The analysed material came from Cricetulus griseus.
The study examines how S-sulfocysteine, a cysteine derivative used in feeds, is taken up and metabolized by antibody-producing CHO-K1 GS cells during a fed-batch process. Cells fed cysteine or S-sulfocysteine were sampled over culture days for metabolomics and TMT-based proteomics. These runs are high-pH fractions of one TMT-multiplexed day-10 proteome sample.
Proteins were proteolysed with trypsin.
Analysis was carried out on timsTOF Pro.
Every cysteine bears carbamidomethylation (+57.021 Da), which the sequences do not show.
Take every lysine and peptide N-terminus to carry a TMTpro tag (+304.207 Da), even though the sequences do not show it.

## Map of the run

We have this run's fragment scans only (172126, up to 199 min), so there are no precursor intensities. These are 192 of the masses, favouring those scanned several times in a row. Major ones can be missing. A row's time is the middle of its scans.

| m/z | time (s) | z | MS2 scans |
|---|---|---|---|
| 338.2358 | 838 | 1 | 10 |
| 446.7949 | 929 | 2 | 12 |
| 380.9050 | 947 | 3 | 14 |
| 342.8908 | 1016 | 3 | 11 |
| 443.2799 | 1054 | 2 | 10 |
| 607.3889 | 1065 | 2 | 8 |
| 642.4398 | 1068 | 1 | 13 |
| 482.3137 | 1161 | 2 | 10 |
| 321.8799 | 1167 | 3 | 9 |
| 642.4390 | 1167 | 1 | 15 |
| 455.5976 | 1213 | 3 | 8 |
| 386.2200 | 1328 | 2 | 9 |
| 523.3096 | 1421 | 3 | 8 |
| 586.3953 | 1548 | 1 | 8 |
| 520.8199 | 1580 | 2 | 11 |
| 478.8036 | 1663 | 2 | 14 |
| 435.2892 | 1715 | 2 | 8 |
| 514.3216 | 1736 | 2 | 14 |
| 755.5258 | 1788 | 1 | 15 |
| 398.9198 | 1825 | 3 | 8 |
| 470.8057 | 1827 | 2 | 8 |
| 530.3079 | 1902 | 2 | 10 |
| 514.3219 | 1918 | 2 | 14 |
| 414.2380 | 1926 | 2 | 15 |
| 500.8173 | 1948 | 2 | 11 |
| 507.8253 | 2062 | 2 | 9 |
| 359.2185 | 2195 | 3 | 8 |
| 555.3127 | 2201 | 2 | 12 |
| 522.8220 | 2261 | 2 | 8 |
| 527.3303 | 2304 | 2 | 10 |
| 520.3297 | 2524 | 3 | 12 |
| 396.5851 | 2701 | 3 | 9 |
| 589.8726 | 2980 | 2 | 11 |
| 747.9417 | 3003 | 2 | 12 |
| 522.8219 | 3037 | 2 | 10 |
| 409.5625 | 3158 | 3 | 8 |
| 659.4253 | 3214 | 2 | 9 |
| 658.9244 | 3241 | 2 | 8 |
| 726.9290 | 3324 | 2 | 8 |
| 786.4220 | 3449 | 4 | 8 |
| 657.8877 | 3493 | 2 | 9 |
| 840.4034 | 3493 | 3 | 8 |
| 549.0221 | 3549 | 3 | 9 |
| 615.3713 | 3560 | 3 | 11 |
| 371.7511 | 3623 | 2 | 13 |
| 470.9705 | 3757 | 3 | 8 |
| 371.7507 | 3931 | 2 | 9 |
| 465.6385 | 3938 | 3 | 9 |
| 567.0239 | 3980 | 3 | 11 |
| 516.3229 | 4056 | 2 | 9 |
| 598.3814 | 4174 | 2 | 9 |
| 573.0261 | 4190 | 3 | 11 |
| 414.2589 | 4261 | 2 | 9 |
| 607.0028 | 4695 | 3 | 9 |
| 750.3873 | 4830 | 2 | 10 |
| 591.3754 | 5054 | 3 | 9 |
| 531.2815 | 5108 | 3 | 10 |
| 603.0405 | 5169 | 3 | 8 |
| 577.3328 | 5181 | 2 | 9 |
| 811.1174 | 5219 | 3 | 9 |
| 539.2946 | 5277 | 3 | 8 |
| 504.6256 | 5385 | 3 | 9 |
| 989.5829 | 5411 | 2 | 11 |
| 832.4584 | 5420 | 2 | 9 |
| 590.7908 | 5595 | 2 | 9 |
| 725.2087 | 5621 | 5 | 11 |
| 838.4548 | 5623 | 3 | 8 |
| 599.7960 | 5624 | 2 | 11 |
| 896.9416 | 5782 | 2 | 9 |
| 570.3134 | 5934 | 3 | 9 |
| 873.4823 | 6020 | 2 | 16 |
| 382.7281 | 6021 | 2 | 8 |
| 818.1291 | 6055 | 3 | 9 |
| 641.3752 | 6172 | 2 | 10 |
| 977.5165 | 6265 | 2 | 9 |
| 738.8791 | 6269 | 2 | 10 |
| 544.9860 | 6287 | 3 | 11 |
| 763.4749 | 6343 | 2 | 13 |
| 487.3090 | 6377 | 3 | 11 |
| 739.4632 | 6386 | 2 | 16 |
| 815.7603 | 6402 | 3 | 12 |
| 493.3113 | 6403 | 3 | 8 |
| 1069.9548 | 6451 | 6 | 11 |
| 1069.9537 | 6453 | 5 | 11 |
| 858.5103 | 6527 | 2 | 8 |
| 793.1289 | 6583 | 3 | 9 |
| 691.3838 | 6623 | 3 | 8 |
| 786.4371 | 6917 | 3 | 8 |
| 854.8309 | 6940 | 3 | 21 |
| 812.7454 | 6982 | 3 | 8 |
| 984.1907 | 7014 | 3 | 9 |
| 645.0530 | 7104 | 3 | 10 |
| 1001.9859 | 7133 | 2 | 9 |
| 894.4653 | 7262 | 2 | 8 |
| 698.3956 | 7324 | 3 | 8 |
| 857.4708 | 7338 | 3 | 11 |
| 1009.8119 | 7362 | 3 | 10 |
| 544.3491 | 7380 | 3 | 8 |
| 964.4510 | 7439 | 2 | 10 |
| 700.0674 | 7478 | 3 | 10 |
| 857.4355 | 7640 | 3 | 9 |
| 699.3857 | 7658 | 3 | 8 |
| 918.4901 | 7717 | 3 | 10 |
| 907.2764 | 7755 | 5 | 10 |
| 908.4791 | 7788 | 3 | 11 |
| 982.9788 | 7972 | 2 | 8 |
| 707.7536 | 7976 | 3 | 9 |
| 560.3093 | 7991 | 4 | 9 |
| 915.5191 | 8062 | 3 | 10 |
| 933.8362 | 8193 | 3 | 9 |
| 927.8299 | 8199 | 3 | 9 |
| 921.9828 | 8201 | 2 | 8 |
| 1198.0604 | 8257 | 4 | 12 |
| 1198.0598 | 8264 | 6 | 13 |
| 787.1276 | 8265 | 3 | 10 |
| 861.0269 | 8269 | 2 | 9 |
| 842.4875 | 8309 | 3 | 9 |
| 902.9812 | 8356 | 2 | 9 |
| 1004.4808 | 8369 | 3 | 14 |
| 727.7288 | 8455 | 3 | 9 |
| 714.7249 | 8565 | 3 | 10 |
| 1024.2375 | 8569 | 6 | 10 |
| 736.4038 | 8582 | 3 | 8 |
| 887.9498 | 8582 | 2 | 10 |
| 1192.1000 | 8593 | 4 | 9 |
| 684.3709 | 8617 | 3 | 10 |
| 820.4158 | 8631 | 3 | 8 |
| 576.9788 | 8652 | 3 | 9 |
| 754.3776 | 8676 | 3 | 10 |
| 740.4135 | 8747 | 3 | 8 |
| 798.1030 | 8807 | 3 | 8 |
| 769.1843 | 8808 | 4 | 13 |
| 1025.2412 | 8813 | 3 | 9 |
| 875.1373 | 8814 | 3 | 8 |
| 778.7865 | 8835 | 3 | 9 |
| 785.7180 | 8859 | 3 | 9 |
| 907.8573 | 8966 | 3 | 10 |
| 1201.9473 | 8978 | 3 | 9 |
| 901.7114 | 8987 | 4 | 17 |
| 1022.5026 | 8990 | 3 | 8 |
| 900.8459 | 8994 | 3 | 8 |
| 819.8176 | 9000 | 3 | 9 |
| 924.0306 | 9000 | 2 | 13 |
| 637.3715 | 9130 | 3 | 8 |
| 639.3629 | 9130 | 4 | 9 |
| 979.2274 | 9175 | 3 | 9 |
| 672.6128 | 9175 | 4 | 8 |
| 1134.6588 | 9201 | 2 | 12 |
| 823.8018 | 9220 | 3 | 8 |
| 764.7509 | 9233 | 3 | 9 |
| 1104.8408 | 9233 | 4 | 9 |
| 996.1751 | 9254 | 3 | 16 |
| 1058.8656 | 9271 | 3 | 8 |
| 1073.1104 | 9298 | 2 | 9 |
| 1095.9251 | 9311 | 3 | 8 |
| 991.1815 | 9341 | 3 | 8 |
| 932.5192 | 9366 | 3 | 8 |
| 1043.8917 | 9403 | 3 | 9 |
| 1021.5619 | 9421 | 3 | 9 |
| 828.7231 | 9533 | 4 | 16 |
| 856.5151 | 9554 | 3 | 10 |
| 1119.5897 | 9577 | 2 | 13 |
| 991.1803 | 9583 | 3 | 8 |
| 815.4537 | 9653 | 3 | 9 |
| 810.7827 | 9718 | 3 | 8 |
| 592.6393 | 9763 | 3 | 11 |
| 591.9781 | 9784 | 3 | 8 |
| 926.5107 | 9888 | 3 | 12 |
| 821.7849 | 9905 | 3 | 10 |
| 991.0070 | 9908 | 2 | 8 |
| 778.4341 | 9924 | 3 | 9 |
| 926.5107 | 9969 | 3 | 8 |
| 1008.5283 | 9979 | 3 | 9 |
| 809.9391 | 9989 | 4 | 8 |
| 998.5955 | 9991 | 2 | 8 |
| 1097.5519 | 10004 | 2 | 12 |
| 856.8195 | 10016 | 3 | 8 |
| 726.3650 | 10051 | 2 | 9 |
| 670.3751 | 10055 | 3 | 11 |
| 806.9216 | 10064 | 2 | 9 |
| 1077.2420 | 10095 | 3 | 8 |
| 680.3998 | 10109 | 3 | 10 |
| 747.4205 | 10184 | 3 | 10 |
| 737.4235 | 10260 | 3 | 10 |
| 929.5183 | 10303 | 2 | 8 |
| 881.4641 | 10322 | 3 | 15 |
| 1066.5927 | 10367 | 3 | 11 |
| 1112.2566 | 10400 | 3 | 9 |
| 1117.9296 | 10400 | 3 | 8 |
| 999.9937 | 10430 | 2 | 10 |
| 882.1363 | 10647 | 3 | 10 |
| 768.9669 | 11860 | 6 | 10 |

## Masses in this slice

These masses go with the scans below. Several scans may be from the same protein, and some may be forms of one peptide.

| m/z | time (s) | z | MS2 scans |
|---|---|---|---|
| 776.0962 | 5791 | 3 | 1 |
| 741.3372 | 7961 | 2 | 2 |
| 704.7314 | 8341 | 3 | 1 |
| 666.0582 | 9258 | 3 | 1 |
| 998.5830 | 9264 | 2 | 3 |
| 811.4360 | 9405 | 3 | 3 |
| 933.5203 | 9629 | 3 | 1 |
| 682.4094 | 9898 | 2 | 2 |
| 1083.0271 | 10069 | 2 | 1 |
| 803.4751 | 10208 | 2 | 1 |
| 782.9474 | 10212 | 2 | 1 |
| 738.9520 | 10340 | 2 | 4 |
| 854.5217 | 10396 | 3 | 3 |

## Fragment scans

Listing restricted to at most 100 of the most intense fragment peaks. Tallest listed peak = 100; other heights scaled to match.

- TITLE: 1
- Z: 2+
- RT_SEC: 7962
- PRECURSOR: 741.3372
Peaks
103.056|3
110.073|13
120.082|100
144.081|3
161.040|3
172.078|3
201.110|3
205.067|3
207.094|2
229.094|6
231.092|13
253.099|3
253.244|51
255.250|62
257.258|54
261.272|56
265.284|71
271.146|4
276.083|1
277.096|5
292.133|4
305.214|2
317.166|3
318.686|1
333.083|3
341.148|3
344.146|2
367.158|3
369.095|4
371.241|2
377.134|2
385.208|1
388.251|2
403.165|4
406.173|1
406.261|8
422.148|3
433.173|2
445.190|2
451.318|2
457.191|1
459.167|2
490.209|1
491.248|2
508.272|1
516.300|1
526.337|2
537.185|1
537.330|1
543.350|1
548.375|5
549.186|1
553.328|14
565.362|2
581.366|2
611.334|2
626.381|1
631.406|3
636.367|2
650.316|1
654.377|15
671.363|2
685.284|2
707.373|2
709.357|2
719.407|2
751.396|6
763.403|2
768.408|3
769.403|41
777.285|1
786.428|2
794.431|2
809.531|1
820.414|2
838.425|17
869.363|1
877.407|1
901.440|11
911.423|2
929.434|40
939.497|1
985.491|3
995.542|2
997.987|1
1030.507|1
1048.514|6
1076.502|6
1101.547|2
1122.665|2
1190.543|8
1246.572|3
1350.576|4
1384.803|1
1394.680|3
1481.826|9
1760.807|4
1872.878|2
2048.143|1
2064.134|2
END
Peak annotations: 292.133: y2, 406.173: y3, 406.261: b1, 553.328: b2, 654.377: b3, 769.403: b4, 929.434: b5, 1076.502: b6, 1190.543: b7, 1350.576: b8, 636.367: b3-18, 751.396: b4-18, 911.423: b5-18, 626.381: a3, 901.440: a5, 1048.514: a6, 422.148: CFN internal, 120.082: imm F, 305.214: whole tag
Likeliest peptide: TFTDCFNCL, 99%

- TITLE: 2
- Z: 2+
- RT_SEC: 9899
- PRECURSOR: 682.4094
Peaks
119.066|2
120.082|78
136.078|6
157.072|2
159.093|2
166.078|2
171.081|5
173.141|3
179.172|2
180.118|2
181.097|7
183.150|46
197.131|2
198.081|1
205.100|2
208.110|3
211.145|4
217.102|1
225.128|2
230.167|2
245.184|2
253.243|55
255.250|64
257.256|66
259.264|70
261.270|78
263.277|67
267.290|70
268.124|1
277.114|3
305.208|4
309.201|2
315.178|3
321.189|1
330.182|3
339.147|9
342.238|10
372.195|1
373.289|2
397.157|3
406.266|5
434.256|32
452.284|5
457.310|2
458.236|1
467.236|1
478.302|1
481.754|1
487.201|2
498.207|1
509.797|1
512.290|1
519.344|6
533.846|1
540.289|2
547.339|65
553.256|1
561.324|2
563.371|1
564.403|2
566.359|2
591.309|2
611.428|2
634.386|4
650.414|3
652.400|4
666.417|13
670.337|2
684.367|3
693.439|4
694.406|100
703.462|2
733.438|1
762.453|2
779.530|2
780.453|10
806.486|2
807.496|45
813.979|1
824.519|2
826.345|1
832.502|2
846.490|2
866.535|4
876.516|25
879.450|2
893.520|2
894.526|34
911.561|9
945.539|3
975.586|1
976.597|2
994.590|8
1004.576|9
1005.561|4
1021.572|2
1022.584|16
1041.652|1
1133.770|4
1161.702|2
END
Peak annotations: 245.184: y2, 342.238: y3, 434.256: b1, 547.339: b2, 694.406: b3, 807.496: b4, 894.526: b5, 1022.584: b6, 452.284: y4-18, 652.400: y6-18, 876.516: b5-18, 1004.576: b6-18, 1005.561: b6-17, 406.266: a1, 519.344: a2, 666.417: a3, 994.590: a6, 120.082: imm F
Likeliest peptide: EIFLSQPIL, 99%

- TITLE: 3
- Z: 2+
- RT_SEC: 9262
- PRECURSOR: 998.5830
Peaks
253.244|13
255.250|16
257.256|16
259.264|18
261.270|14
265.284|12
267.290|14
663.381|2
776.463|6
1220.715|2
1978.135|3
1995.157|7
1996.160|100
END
Peak annotations: 1220.715: y8, 663.381: b3, 776.463: b4, 1996.160: prec
Likeliest peptide: LNMLPEEITSLK, 60%

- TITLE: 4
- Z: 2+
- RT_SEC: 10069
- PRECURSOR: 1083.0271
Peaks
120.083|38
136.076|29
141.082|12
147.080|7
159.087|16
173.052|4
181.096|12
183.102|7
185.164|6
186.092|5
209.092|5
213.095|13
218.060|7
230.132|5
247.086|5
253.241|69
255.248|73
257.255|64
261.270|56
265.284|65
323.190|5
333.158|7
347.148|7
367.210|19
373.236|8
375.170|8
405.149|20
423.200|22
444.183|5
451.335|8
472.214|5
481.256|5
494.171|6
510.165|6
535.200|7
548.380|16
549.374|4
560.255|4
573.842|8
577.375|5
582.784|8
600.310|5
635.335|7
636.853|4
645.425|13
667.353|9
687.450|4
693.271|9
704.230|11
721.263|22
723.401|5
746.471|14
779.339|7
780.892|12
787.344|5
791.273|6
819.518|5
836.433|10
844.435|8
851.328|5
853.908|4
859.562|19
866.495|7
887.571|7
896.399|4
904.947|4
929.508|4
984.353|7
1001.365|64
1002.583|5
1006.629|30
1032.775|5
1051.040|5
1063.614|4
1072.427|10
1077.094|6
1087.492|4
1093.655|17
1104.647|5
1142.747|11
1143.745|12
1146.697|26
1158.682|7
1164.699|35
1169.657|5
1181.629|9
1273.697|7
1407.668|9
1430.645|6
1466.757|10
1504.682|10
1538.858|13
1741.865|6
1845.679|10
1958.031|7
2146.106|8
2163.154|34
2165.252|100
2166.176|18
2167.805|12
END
Peak annotations: 1001.365: y8, 645.425: b3, 746.471: b4, 859.562: b5, 1006.629: b6, 1093.655: b7, 1164.699: b8, 1538.858: b11, 984.353: y8-17, 1146.697: b8-18, 494.171: CGEF internal, 510.165: YCGE internal, 535.200: PNYC internal, 721.263: PNYCGE internal, 120.083: imm F, 136.076: imm Y
Likeliest peptide: QLVTLFSAPNYCGEFD, 65%

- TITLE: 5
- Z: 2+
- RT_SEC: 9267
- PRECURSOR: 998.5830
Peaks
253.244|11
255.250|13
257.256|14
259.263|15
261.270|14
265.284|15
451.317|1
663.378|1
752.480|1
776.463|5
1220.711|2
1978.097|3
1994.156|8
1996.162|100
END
Peak annotations: 451.317: y1, 752.480: y4, 663.378: b3, 776.463: b4, 1996.162: prec
Likeliest peptide: LNMLPEEITSLK, 90%

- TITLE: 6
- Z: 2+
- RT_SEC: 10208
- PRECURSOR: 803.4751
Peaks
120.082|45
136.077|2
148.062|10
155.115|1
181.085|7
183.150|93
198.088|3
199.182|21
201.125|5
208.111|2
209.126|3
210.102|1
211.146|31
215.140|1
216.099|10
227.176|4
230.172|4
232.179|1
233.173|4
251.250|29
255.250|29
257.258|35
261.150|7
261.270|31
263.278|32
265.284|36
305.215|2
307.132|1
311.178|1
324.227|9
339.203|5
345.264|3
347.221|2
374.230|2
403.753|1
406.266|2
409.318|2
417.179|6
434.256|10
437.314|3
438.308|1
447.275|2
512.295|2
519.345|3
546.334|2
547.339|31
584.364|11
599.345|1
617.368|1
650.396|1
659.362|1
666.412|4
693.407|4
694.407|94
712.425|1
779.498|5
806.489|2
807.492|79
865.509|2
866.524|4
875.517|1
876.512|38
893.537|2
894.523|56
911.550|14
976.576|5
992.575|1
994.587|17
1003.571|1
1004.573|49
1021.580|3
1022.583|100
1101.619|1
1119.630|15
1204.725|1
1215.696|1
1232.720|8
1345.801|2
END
Against scan 2, this peptide measures about 242.13 Da heavier. Recurring here: scan 2's b1, b2, b3, b4, b5 and b6. Moved by the same mass: that scan's y3 to 584.364 (y5 here).
Peak annotations: 148.062: y1, 374.230: y3, 584.364: y5, 712.425: y6, 434.256: b1, 547.339: b2, 694.407: b3, 807.492: b4, 894.523: b5, 1022.583: b6, 1119.630: b7, 1232.720: b8, 1345.801: b9, 876.512: b5-18, 1004.573: b6-18, 1101.619: b7-18, 1215.696: b8-17, 519.345: a2, 666.412: a3, 779.498: a4, 866.524: a5, 994.587: a6, 1204.725: a8, 198.088: SQ-18 internal, 199.182: IL-28 internal, 201.125: LS internal, 216.099: SQ internal, 227.176: IL internal, 324.227: PIL internal, 339.203: QPI internal, 437.314: PILL internal, 120.082: imm F, 305.215: whole tag
Likeliest peptide: EIFLSQPILLE, 99%

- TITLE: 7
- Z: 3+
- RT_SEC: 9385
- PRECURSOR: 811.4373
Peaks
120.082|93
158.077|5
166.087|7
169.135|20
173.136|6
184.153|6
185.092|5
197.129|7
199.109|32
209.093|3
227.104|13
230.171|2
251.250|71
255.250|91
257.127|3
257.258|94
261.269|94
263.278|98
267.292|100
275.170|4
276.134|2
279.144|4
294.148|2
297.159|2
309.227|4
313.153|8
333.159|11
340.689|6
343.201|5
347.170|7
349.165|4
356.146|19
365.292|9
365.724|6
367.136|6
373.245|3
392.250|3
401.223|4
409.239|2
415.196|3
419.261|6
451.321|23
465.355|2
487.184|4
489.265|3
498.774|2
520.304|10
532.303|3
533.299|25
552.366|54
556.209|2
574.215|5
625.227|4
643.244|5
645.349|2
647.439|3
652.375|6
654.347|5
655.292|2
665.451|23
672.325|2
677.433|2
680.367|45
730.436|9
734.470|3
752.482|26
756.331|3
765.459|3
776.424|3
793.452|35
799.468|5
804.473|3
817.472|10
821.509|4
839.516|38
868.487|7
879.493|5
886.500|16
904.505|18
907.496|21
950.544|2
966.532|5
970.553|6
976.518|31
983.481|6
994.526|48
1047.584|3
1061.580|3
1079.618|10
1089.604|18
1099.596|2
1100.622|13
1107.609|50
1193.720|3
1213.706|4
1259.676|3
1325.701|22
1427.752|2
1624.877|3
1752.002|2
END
Peak annotations: 451.321: y1, 552.366: y2, 665.451: y3, 752.482: y4, 839.516: y5, 970.553: y6, 1099.596: y7, 1325.701: y9, 419.261: b1, 533.299: b2, 680.367: b3, 793.452: b4, 907.496: b5, 994.526: b6, 1107.609: b7, 647.439: y3-18, 734.470: y4-18, 821.509: y5-18, 654.347: y9-18^2, 776.424: b4-17, 976.518: b6-18, 1089.604: b7-18, 652.375: a3, 765.459: a4, 879.493: a5, 966.532: a6, 1079.618: a7, 356.146: PEE internal, 487.184: PEEM internal, 574.215: PEEMS internal, 120.082: imm F
Likeliest peptide: NNFLNSLPEEMSSLTK, 99%

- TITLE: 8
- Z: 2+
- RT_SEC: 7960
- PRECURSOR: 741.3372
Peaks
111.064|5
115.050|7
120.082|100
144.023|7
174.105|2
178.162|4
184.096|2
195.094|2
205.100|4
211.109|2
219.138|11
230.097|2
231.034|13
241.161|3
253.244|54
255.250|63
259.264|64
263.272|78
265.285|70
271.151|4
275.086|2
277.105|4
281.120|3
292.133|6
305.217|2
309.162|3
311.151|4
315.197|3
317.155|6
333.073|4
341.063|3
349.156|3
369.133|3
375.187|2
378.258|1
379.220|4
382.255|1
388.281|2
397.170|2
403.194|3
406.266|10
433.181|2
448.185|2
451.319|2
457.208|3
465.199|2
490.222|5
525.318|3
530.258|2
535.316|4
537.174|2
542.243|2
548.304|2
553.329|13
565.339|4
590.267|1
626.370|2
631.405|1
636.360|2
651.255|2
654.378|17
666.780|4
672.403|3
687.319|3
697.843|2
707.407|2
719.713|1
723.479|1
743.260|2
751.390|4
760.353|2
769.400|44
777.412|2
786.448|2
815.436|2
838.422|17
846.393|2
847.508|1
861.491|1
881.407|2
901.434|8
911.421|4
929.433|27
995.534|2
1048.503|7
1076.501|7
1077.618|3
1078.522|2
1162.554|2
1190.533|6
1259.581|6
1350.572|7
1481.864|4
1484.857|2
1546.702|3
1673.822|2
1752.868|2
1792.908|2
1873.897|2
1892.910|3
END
Same precursor as scan 1 and at about the same time. Recurring here: that scan's b2, b3, b4, b5, b6, b7, b8 and y2.
Peak annotations: 292.133: y2, 406.266: b1, 553.329: b2, 654.378: b3, 769.400: b4, 929.433: b5, 1076.501: b6, 1190.533: b7, 1350.572: b8, 535.316: b2-18, 636.360: b3-18, 751.390: b4-18, 911.421: b5-18, 901.434: a5, 1048.503: a6, 1162.554: a7, 537.174: DCFN internal, 120.082: imm F
Likeliest peptide: TFTDCFNCL, 99%

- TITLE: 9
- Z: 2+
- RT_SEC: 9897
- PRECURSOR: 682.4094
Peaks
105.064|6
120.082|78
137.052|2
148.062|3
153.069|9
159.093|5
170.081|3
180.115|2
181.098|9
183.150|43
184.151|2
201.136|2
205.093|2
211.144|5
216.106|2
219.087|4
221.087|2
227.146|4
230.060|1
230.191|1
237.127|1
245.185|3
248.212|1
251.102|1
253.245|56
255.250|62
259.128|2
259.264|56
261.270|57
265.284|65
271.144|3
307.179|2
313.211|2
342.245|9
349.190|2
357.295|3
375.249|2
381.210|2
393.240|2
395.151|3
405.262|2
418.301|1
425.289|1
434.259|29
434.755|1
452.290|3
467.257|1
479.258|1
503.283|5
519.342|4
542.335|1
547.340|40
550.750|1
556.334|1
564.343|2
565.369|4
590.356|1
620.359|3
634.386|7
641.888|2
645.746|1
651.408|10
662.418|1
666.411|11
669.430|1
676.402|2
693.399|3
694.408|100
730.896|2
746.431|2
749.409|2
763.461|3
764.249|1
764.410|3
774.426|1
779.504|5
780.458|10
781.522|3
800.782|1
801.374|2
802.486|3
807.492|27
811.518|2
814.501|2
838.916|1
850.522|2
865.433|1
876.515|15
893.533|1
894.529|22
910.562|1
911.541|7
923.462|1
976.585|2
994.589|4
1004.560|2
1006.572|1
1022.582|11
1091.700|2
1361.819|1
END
Same precursor as scan 2 and at about the same time. Recurring here: that scan's b1, b2, b3, b4, b5, b6 and y2.
Peak annotations: 245.185: y2, 434.259: b1, 547.340: b2, 694.408: b3, 807.492: b4, 894.529: b5, 1022.582: b6, 676.402: b3-18, 876.515: b5-18, 519.342: a2, 666.411: a3, 994.589: a6, 120.082: imm F
Likeliest peptide: EIFLSQPIL, 99%

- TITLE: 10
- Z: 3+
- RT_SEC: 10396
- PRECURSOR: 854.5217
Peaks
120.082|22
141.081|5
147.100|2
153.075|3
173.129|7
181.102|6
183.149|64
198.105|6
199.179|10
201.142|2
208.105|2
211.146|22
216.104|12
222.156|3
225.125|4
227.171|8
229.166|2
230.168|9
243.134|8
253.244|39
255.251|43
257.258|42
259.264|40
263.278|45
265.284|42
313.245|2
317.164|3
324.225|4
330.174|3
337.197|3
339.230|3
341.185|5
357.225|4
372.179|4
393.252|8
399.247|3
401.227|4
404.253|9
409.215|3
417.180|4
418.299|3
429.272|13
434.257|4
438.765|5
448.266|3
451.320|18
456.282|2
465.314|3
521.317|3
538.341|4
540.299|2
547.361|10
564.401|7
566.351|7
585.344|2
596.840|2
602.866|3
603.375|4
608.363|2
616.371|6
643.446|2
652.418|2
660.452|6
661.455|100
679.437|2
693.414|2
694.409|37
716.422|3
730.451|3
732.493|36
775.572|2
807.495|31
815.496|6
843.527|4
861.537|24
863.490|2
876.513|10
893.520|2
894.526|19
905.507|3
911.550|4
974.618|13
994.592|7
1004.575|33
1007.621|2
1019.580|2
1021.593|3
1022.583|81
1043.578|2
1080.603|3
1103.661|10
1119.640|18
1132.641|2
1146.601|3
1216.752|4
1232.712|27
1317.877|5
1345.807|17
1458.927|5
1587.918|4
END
Compared with scan 6, the neutral mass is about 955.61 Da heavier. The peaks in common include scan 6's b1, b3, b4, b5, b6, b7, b8 and b9. Shifted by that mass: that scan's y1 to 1103.661 (y7 here).
Peak annotations: 451.320: y1, 564.401: y2, 661.455: y3, 732.493: y4, 861.537: y5, 974.618: y6, 1103.661: y7, 1216.752: y8, 434.257: b1, 694.409: b3, 807.495: b4, 894.526: b5, 1022.583: b6, 1119.640: b7, 1232.712: b8, 1345.807: b9, 1587.918: b11, 643.446: y3-18, 843.527: y5-18, 876.513: b5-18, 1004.575: b6-18, 994.592: a6, 183.149: PI-28 internal, 211.146: PI internal, 225.125: LE-18 internal, 243.134: LE internal, 324.225: PIL internal, 372.179: ELE internal, 566.351: PILLE internal, 679.437: PILLEL internal, 120.082: imm F
Likeliest peptide: EIFLSQPILLELEAPLK, 99%

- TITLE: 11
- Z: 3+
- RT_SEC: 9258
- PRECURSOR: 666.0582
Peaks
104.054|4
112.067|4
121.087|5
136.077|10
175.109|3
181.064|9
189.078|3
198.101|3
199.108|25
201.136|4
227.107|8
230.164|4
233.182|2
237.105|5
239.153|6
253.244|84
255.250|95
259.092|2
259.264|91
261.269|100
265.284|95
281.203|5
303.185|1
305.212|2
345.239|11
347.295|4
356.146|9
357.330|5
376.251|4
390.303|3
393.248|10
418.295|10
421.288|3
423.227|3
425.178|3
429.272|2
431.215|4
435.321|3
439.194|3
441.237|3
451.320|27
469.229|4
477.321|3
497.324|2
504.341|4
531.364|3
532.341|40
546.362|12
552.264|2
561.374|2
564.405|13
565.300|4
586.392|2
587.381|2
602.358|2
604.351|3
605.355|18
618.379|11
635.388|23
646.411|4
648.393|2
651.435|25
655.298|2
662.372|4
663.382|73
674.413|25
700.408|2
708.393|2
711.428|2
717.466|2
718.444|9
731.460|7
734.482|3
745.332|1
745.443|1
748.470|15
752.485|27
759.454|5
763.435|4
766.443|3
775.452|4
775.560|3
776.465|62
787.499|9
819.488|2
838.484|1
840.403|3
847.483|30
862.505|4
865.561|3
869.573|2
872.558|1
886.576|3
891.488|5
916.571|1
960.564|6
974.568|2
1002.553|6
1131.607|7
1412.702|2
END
Same neutral mass as scan 5, in a different charge state and at about the same time. Shared peaks include that scan's b3, b4, y1 and y4.
Peak annotations: 451.320: y1, 564.405: y2, 651.435: y3, 752.485: y4, 865.561: y5, 418.295: b1, 532.341: b2, 663.382: b3, 776.465: b4, 1002.553: b6, 1131.607: b7, 734.482: y4-18, 390.303: a1, 504.341: a2, 635.388: a3, 748.470: a4, 974.568: a6, 356.146: PEE internal, 431.215: EITS internal, 469.229: LPEE internal, 104.054: imm M, 305.212: whole tag
Likeliest peptide: LNMLPEEITSLK, 99%

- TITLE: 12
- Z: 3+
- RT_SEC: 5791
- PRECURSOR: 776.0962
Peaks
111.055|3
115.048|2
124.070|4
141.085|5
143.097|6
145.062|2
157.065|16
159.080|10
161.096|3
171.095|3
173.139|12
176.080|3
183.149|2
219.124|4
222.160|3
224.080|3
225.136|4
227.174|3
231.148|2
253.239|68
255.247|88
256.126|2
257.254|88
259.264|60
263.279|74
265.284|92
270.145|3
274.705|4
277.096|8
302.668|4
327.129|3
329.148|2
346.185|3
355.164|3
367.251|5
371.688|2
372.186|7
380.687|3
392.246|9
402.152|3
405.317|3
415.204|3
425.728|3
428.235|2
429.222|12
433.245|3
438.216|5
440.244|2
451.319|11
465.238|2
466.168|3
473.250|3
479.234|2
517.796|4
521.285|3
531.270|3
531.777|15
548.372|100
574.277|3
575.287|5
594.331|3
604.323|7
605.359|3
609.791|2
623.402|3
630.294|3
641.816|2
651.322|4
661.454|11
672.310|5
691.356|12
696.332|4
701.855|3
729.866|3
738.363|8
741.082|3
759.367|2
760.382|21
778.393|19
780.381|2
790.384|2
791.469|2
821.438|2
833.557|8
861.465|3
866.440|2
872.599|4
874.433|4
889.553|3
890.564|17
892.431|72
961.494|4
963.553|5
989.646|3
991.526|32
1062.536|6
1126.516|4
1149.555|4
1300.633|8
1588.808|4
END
Peak annotations: 451.319: y1, 548.372: y2, 661.454: y3, 890.564: y6, 392.246: b1, 604.323: b3, 691.356: b4, 778.393: b5, 892.431: b6, 1062.536: b8, 1149.555: b9, 760.382: b5-18, 874.433: b6-18, 372.186: SNVA internal
Likeliest peptide: SPDSSNVASSTVGTALPK, 99%

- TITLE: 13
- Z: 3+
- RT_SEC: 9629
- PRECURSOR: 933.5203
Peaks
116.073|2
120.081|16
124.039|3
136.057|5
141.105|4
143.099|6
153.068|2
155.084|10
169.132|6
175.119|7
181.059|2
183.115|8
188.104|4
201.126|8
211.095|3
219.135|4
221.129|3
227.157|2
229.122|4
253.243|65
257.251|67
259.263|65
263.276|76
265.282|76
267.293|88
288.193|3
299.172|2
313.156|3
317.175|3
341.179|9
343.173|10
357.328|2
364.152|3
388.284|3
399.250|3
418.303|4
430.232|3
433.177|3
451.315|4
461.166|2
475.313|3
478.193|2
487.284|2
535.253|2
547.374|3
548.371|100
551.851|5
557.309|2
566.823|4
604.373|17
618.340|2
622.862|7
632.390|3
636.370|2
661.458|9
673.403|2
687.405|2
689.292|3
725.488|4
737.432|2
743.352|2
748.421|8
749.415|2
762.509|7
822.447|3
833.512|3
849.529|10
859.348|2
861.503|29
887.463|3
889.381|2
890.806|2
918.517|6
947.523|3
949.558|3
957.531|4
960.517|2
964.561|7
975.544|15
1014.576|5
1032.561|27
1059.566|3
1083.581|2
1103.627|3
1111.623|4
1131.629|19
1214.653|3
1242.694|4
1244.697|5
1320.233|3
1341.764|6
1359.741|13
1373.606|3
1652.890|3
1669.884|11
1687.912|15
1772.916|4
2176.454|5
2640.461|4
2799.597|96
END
Peak annotations: 451.315: y1, 548.371: y2, 661.458: y3, 762.509: y4, 849.529: y5, 964.561: y6, 1111.623: y7, 475.313: b2, 604.373: b3, 748.421: b5, 861.503: b6, 918.517: b7, 975.544: b8, 1032.561: b9, 1131.629: b10, 1244.697: b11, 1359.741: b12, 1687.912: b15, 947.523: y6-17, 960.517: y16-18^2, 957.531: b8-18, 1669.884: b15-18, 1103.627: a10, 364.152: TFD internal, 478.193: NTFD internal, 120.081: imm F
Likeliest peptide: GLESGIGGGVIDLNTFDSTLPK, 99%

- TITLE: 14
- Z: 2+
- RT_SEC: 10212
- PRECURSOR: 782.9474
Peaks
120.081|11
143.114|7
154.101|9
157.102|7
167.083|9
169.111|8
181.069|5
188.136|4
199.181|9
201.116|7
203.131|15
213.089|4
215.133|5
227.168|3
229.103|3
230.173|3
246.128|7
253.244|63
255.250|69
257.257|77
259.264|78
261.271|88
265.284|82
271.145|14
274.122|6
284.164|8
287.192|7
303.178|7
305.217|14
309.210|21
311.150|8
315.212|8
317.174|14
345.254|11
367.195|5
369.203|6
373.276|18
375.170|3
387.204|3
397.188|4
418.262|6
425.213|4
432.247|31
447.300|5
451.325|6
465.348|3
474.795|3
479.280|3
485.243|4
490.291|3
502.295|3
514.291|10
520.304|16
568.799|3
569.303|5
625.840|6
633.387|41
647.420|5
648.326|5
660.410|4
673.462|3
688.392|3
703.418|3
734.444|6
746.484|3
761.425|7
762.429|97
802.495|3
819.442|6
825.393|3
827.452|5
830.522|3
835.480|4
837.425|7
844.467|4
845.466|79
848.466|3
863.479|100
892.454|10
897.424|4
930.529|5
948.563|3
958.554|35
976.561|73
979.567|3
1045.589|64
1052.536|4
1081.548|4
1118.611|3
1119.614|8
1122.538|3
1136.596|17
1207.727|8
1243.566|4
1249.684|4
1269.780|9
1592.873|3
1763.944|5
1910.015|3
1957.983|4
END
Peak annotations: 1045.589: y9, 520.304: b2, 633.387: b3, 762.429: b4, 863.479: b5, 976.561: b6, 1136.596: b7, 1249.684: b8, 502.295: b2-18, 845.466: b5-18, 958.554: b6-18, 835.480: a5, 948.563: a6, 375.170: TIC internal, 387.204: ICL internal
Likeliest peptide: QSLETICLLLA, 98%

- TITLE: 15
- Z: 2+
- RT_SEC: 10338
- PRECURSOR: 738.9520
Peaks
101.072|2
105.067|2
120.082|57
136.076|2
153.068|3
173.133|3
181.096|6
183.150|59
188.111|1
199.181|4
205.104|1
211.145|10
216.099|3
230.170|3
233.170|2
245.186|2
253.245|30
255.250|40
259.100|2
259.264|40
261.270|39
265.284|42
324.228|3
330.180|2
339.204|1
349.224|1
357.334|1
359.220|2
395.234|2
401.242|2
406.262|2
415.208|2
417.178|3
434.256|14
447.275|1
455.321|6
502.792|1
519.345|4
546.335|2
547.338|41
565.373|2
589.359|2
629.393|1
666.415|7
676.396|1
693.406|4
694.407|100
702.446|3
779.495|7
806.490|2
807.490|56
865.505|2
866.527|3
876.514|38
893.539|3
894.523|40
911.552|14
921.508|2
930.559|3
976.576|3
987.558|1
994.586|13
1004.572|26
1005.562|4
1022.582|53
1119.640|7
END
Compared with scan 2, the neutral mass is about 113.09 Da heavier. Recurring here: that scan's b1, b2, b3, b4, b5, b6 and y2. Shifted by that mass: that scan's y3 to 455.321 (y4 here).
Peak annotations: 245.186: y2, 455.321: y4, 930.559: y8, 434.256: b1, 547.338: b2, 694.407: b3, 807.490: b4, 894.523: b5, 1022.582: b6, 1119.640: b7, 676.396: b3-18, 876.514: b5-18, 1004.572: b6-18, 1005.562: b6-17, 406.262: a1, 519.345: a2, 666.415: a3, 779.495: a4, 866.527: a5, 994.586: a6, 183.150: PI-28 internal, 211.145: PI internal, 216.099: SQ internal, 324.228: PIL internal, 339.204: QPI internal, 101.072: imm Q, 120.082: imm F
Likeliest peptide: EIFLSQPILL, 99%

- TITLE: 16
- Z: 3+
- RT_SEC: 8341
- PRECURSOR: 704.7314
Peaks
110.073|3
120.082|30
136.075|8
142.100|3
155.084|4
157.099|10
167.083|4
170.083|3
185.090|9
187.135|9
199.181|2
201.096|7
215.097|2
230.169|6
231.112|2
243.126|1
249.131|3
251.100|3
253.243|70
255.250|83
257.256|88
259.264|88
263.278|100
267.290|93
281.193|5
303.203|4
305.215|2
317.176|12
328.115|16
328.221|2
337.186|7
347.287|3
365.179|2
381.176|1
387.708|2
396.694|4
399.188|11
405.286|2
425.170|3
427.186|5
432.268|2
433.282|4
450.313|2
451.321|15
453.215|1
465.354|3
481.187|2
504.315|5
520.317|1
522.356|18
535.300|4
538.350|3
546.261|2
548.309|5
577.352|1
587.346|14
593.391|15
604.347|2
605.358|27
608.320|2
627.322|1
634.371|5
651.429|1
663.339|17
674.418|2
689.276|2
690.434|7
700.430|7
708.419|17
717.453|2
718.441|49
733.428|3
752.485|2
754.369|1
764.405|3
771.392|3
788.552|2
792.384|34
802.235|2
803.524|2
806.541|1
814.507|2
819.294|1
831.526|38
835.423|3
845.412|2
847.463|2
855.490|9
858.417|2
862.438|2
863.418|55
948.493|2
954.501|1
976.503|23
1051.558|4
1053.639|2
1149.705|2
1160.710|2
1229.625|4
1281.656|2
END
Peak annotations: 451.321: y1, 522.356: y2, 593.391: y3, 708.419: y4, 855.490: y5, 535.300: y7^2, 1281.656: y9, 504.315: b2, 605.358: b3, 718.441: b4, 831.526: b5, 587.346: b3-18, 700.430: b4-18, 814.507: b5-17, 328.115: PDD internal, 328.221: TLI internal, 689.276: PDDVFD internal, 120.082: imm F, 305.215: whole tag
Likeliest peptide: QATLIPDDVFDAAK, 99%

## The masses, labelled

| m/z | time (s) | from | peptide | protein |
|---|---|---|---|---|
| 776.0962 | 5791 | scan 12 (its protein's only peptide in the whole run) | SPDSSNVASSTVGTALPK | Hectd4 (rests on one peptide) |
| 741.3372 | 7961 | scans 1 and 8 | TFTDCFNCL | Ppp1cb |
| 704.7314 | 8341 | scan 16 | QATLIPDDVFDAAK | Leucine-rich repeat-containing protein 40 (A0A061IMK9) |
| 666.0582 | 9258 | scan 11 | LNMLPEEITSLK | Leucine-rich repeat-containing protein 40 (A0A061IMK9) |
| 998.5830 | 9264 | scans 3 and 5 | LNMLPEEITSLK | Leucine-rich repeat-containing protein 40 (A0A061IMK9) |
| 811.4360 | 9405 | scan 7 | NNFLNSLPEEMSSLTK | Leucine-rich repeat-containing protein 40 (A0A061IMK9) |
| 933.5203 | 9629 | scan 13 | GLESGIGGGVIDLNTFDSTLPK | Fahd2a |
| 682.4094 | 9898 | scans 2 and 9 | EIFLSQPIL | Ppp1cb |
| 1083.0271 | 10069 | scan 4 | QLVTLFSAPNYCGEFD (uncertain) | Ppp1cb, if the peptide is right |
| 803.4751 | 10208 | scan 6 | EIFLSQPILLE | Ppp1cb |
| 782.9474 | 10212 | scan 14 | QSLETICLLLA | Ppp1cb |
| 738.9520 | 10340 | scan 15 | EIFLSQPILL | Ppp1cb |
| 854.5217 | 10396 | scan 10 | EIFLSQPILLELEAPLK | Ppp1cb |

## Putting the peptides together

- Scans 1, 2, 6, 8, 9, 10, 14 and 15: 6 peptides of Serine/threonine-protein phosphatase (Ppp1cb, A0A8C2LGL9). These scans cover residues 43-59, 98-108 and 150-158 of its 327 residues. Scan 4 may belong here too.
- Scans 5, 7, 11 and 16: 3 peptides of Leucine-rich repeat-containing protein 40 (H671_1g2558, A0A061IMK9). These scans cover residues 140-151, 410-423 and 481-496 of its 647 residues. Scan 3 may belong here too.